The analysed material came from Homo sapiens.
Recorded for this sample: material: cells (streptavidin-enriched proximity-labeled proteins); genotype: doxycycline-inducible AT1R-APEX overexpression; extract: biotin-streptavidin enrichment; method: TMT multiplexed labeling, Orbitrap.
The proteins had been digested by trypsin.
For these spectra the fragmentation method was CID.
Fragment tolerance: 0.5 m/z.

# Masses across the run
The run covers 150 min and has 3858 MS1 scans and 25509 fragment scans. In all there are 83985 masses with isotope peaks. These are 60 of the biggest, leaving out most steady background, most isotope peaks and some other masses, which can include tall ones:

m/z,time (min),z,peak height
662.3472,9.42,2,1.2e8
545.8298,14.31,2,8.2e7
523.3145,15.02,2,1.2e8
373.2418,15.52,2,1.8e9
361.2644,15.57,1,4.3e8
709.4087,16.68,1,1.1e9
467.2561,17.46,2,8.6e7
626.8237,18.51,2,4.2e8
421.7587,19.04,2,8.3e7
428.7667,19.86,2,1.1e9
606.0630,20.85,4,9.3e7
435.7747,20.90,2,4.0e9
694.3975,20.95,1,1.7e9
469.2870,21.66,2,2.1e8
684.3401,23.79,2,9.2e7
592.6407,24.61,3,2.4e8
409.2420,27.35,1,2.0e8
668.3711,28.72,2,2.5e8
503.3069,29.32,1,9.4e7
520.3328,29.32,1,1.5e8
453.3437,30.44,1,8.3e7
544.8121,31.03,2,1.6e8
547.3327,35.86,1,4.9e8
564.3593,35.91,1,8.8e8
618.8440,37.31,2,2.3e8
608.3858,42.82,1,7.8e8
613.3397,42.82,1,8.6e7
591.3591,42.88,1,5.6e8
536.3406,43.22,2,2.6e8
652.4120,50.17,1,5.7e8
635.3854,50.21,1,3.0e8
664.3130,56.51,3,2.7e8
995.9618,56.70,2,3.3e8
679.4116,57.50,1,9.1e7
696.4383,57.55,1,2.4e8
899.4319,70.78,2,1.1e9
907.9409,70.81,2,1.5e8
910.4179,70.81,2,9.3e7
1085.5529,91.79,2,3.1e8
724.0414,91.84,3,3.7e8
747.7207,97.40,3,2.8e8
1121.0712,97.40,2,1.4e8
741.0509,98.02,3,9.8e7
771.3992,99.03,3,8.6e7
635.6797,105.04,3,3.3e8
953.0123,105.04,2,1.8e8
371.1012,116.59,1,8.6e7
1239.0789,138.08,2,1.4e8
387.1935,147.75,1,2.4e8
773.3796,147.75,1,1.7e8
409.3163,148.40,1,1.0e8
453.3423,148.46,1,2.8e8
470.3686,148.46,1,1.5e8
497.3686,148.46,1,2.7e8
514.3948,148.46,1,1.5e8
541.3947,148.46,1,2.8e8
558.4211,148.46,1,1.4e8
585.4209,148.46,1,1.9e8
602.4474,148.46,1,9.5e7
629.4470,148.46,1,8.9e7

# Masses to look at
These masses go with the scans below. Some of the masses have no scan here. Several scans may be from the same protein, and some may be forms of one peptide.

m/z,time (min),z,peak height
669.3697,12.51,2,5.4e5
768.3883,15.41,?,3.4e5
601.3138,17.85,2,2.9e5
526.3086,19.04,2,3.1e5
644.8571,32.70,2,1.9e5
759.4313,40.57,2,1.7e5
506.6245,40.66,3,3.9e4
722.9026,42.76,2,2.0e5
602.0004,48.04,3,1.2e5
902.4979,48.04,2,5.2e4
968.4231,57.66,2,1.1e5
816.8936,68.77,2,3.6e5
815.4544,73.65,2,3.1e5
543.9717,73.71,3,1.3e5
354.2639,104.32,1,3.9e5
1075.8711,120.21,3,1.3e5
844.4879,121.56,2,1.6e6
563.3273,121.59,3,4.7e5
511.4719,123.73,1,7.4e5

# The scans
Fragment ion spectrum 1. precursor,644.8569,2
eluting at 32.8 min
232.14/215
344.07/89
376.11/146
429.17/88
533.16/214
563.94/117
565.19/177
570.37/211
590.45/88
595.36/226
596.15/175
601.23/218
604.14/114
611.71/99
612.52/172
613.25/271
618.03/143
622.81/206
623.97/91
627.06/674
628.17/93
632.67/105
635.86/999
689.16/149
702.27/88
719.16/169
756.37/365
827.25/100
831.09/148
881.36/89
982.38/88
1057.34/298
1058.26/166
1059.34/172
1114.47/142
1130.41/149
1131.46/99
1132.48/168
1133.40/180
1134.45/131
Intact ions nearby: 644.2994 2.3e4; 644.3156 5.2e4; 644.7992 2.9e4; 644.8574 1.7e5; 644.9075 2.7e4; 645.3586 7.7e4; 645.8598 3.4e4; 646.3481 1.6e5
Likeliest peptide: (+229.16)-GGLLGEATEGR [0.99]
Protein: Sodium bicarbonate cotransporter 3 (SLC4A7, Q9Y6M7) (or a close relative)
Labelled peaks: y2 (232.14); b2 (344.07); a3 (429.17); y5 (533.16); b4 (570.37); b5 (627.06); b5 isotope (628.17); p-H2O 2+ (635.86); y7-NH3 (702.27); y7 (719.16); b6 (756.37); b7 (827.25); b9 (1057.34); b9 isotope (1058.26); b10 (1114.47)

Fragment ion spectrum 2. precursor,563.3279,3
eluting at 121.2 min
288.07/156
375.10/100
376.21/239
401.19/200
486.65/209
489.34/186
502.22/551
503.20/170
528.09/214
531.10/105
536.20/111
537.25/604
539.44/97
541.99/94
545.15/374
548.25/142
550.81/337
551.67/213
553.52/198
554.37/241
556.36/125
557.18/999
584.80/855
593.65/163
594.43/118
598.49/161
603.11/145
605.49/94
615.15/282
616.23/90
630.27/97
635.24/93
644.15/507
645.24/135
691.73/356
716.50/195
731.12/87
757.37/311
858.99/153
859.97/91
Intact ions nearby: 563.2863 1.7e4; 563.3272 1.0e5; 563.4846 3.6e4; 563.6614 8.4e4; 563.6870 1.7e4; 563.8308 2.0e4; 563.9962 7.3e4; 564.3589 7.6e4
Likeliest peptide: (+229.16)-IEEEELTLTILR [0.99]
Protein: Protein scribble homolog (SCRIB, Q14160)
Labelled peaks: y2 (288.07); y3 (401.19); b6 2+ (486.65); y4 (502.22); y4 isotope (503.20); b7 2+ (537.25); p-H2O 3+ (557.18); b8-H2O 2+ (584.80); b8 2+ (593.65); y5 (615.15); y5 isotope (616.23); b9-H2O 2+ (635.24); b9 2+ (644.15); b10-H2O 2+ (691.73); y6 (716.50); b11 2+ (757.37)

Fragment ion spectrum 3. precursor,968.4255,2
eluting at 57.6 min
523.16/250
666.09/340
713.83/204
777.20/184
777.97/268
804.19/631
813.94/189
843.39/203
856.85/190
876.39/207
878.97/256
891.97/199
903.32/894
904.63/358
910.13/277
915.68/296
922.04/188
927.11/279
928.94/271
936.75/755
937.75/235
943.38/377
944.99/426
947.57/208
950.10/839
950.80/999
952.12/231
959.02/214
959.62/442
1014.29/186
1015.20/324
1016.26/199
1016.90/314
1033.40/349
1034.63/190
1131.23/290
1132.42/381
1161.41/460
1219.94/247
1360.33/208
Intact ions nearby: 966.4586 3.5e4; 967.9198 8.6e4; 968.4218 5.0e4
Likeliest peptide: unknown

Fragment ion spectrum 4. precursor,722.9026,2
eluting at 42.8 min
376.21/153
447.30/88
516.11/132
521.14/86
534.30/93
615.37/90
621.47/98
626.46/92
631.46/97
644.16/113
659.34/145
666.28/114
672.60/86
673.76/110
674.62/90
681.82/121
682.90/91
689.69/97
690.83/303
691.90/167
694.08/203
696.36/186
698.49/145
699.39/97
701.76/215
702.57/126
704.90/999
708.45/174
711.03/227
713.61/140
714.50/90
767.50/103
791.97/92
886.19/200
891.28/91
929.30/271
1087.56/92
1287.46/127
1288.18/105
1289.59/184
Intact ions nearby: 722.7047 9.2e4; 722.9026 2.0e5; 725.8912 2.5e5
Likeliest peptide: (+229.16)-QSNLQEVLER [0.90]
Protein: Centriole and centriolar satellite protein OFD1 (OFD1, O75665)
Labelled peaks: y4 (516.11); a4 (644.16); p-H2O 2+ (713.61); y7 (886.19); b6 (929.30); y9 (1087.56)

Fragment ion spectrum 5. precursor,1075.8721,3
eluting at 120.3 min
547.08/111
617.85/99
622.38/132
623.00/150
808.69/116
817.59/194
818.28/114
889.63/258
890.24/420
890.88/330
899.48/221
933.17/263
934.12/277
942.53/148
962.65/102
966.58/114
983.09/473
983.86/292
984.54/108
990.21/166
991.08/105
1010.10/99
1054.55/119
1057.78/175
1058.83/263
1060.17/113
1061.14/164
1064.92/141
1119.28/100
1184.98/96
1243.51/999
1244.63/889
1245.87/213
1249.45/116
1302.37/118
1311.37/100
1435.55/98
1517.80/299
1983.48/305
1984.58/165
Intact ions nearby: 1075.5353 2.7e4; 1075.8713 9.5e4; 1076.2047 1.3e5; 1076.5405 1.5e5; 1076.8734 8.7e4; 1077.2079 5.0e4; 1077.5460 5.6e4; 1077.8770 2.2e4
Likeliest peptide: (+229.16)-EEEPAEFQIDDTYSVPGVGTVVSGTTLR [0.60]; none of these [0.40]
Protein: GTP-binding protein 1 (GTPBP1, O00178), if the peptide is right
Labelled peaks: y5 (547.08); y13 2+ (622.38); y9 (933.17); b14 2+ (942.53); y19 2+ (962.65); b15-H2O 2+ (983.09); y10 (990.21); y10 isotope (991.08); b7 (1061.14); y13 (1243.51); y13 isotope (1244.63); b9 (1302.37)

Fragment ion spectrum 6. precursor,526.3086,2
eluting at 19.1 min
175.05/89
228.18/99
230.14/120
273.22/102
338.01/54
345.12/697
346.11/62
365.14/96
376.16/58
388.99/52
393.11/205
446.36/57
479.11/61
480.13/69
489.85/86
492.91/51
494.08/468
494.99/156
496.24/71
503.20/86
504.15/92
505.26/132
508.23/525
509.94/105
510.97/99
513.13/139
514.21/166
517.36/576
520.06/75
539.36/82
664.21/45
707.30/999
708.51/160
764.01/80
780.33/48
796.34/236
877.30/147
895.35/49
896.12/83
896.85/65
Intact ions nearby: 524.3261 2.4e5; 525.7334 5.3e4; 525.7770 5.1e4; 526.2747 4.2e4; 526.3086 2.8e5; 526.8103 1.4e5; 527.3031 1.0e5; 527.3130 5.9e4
Likeliest peptide: (+229.16)-DPAPPGLR [0.98]
Protein: Protein scribble homolog (SCRIB, Q14160)
Labelled peaks: y1 (175.05); y3 or b1 (345.12); b3-NH3 (496.24); b3 (513.13); p-H2O 2+ (517.36); y5 (539.36); y7 (707.30); b7 (877.30)

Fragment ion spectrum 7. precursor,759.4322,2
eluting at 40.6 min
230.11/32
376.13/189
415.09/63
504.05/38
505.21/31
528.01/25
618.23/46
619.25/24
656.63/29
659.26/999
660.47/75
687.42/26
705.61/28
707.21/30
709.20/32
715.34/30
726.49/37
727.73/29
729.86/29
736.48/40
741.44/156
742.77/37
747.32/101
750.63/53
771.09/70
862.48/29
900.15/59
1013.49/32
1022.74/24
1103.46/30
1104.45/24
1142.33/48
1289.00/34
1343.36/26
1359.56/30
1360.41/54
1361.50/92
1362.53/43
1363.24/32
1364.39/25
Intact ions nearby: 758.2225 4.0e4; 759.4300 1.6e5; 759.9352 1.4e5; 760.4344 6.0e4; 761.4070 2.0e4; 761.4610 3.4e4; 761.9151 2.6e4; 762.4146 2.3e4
Likeliest peptide: (+229.16)-GQLQDELEK(+229.16) [0.99]
Protein: ELKS/Rab6-interacting/CAST family member 1 (ERC1, Q8IUD2)
Labelled peaks: y1 (376.13); b2 (415.09); y2 (505.21); y3 (618.23); y3 isotope (619.25); y4 (747.32); b7 (1013.49); y7 (1103.46); y7 isotope (1104.45); b8 (1142.33)

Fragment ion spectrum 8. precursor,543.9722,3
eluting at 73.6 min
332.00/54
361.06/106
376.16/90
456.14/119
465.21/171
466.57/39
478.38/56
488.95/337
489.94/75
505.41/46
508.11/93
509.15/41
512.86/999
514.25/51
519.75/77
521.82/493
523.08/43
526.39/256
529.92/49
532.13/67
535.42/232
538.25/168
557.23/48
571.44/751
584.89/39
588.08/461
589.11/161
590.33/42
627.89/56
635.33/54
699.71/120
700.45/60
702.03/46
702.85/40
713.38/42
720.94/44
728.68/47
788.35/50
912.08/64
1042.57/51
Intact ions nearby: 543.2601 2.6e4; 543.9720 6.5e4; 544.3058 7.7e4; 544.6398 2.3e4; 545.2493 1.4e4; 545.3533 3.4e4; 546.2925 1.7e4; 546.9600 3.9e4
Likeliest peptide: (+229.16)-ALGLEESLVQEGR [0.99]
Protein: Microtubule-associated protein 1A (MAP1A, P78559)
Labelled peaks: y3 (361.06); b7-H2O 2+ (456.14); b7 2+ (465.21); y4 (488.95); y4 isotope (489.94); b8-H2O 2+ (512.86); b8 2+ (521.82); b9 2+ (571.44); y5 (588.08); y5 isotope (589.11); b10 2+ (635.33); b11 2+ (699.71); b5 (713.38); y7 (788.35); b8 (1042.57)

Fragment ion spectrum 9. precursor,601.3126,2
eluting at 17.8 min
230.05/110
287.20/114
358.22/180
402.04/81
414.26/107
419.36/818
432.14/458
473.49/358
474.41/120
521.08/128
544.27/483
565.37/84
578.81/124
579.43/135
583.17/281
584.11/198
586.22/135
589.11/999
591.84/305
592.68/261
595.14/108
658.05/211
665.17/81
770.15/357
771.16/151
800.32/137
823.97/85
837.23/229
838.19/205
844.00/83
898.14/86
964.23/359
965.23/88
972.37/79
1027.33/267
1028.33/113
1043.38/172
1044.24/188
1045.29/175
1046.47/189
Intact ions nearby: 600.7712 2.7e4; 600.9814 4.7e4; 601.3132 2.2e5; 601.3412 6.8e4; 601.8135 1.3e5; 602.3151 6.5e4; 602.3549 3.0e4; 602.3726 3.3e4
Likeliest peptide: (+229.16)-GAWPEGAER [0.99]
Protein: Microtubule-associated protein 1A (MAP1A, P78559)
Labelled peaks: b1 (287.20); b2 (358.22); y4 (432.14); b3 (544.27); p-H2O 2+ (591.84); y6 (658.05); b5 (770.15); b5 isotope (771.16); b8 (1027.33); b8 isotope (1028.33)

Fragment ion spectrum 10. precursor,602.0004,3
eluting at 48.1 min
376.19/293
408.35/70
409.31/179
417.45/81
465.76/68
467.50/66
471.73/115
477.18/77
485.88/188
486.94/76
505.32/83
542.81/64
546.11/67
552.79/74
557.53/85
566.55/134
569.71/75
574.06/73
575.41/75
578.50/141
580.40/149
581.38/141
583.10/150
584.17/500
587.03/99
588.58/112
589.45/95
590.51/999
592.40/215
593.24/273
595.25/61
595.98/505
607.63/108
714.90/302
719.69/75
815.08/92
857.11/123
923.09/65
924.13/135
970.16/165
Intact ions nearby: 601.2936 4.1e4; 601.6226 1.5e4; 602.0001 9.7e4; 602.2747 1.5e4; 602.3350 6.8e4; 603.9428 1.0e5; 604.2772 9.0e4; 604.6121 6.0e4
Likeliest peptide: (+229.16)-ENVGLDINENTK(+229.16) [0.90]
Protein: DENN domain-containing protein 2C (DENND2C, Q68D51)
Labelled peaks: y1 (376.19); y5 2+ (417.45); b7 2+ (485.88); b8 2+ (542.81); y3-NH3 (574.06); y8 2+ (588.58); p-H2O 3+ (595.98); y9-H2O 2+ or b9 2+ (607.63); b11 2+ (714.90); b6 (857.11); b7 (970.16)

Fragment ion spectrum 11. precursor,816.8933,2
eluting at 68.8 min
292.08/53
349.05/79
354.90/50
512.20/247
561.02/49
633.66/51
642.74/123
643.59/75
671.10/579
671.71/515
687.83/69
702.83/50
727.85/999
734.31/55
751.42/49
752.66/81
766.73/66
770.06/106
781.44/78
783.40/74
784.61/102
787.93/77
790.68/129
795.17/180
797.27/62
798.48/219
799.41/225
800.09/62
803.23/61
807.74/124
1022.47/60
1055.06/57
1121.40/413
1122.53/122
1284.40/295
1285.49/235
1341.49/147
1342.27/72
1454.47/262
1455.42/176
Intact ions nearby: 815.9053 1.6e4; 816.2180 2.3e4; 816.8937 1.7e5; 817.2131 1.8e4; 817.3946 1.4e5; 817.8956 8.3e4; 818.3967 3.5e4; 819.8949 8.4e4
Likeliest peptide: (+229.16)-IQESYGDVYGIC(+57.02) [0.99]
Protein: Plasma membrane calcium-transporting ATPase 1 (ATP2B1, P20020)
Labelled peaks: y2 (292.08); y3 (349.05); y4 (512.20); y7 (783.40); p-H2O 2+ (807.74); b7 (1022.47); b8 (1121.40); b8 isotope (1122.53); b9 (1284.40); b9 isotope (1285.49); b10 (1341.49); b11 (1454.47); b11 isotope (1455.42)

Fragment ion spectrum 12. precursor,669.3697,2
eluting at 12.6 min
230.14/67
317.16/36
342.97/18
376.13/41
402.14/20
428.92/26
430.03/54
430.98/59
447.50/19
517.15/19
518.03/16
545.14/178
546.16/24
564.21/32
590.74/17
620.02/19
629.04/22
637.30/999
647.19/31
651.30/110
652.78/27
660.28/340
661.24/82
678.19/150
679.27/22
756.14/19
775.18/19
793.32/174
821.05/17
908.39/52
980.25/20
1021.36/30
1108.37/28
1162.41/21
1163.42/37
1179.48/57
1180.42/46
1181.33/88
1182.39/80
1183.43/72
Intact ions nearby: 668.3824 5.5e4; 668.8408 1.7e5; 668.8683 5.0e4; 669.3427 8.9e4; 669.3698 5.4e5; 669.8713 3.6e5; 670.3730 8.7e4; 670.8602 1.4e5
Likeliest peptide: (+229.16)-SIDDNSTK(+229.16) [0.99]
Protein: Natural cytotoxicity triggering receptor 3 ligand 1 (NCR3LG1, Q68D85)
Labelled peaks: b1 (317.16); y1 (376.13); a2 (402.14); b2 (430.03); a3 (517.15); b3 (545.14); y3 (564.21); y4 (678.19); y4 isotope (679.27); y5 (793.32); y6 (908.39); y7 (1021.36)

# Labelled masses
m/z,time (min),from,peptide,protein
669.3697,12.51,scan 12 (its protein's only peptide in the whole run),(+229.16)-SIDDNSTK(+229.16),NCR3LG1 (rests on one peptide)
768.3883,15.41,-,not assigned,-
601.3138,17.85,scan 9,(+229.16)-GAWPEGAER,MAP1A
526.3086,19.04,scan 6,(+229.16)-DPAPPGLR,SCRIB
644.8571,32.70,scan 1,(+229.16)-GGLLGEATEGR,SLC4A7 (or a close relative)
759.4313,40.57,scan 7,(+229.16)-GQLQDELEK(+229.16),ERC1
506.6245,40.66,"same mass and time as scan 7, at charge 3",(+229.16)-GQLQDELEK(+229.16),ERC1
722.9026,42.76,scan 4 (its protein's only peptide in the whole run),(+229.16)-QSNLQEVLER,OFD1 (rests on one peptide)
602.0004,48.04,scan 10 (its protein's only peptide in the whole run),(+229.16)-ENVGLDINENTK(+229.16),DENND2C (rests on one peptide)
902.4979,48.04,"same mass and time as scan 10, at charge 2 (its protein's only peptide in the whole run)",(+229.16)-ENVGLDINENTK(+229.16),DENND2C (rests on one peptide)
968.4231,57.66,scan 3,not assigned,-
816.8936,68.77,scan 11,(+229.16)-IQESYGDVYGIC(+57.02),ATP2B1
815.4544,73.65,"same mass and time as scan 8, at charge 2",(+229.16)-ALGLEESLVQEGR,MAP1A
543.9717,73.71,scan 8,(+229.16)-ALGLEESLVQEGR,MAP1A
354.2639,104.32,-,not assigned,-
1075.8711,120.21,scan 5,(+229.16)-EEEPAEFQIDDTYSVPGVGTVVSGTTLR (uncertain),"GTPBP1, if the peptide is right"
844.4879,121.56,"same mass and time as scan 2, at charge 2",(+229.16)-IEEEELTLTILR,SCRIB
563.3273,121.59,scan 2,(+229.16)-IEEEELTLTILR,SCRIB
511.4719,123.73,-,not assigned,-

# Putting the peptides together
- Scans 2 and 6: 2 peptides of Protein scribble homolog (SCRIB, Q14160). These scans cover residues 722-733 and 1092-1099 of its 1655 residues.
- Scans 8 and 9: 2 peptides of Microtubule-associated protein 1A (MAP1A, P78559). These scans cover residues 1620-1632 and 2391-2399 of its 2803 residues.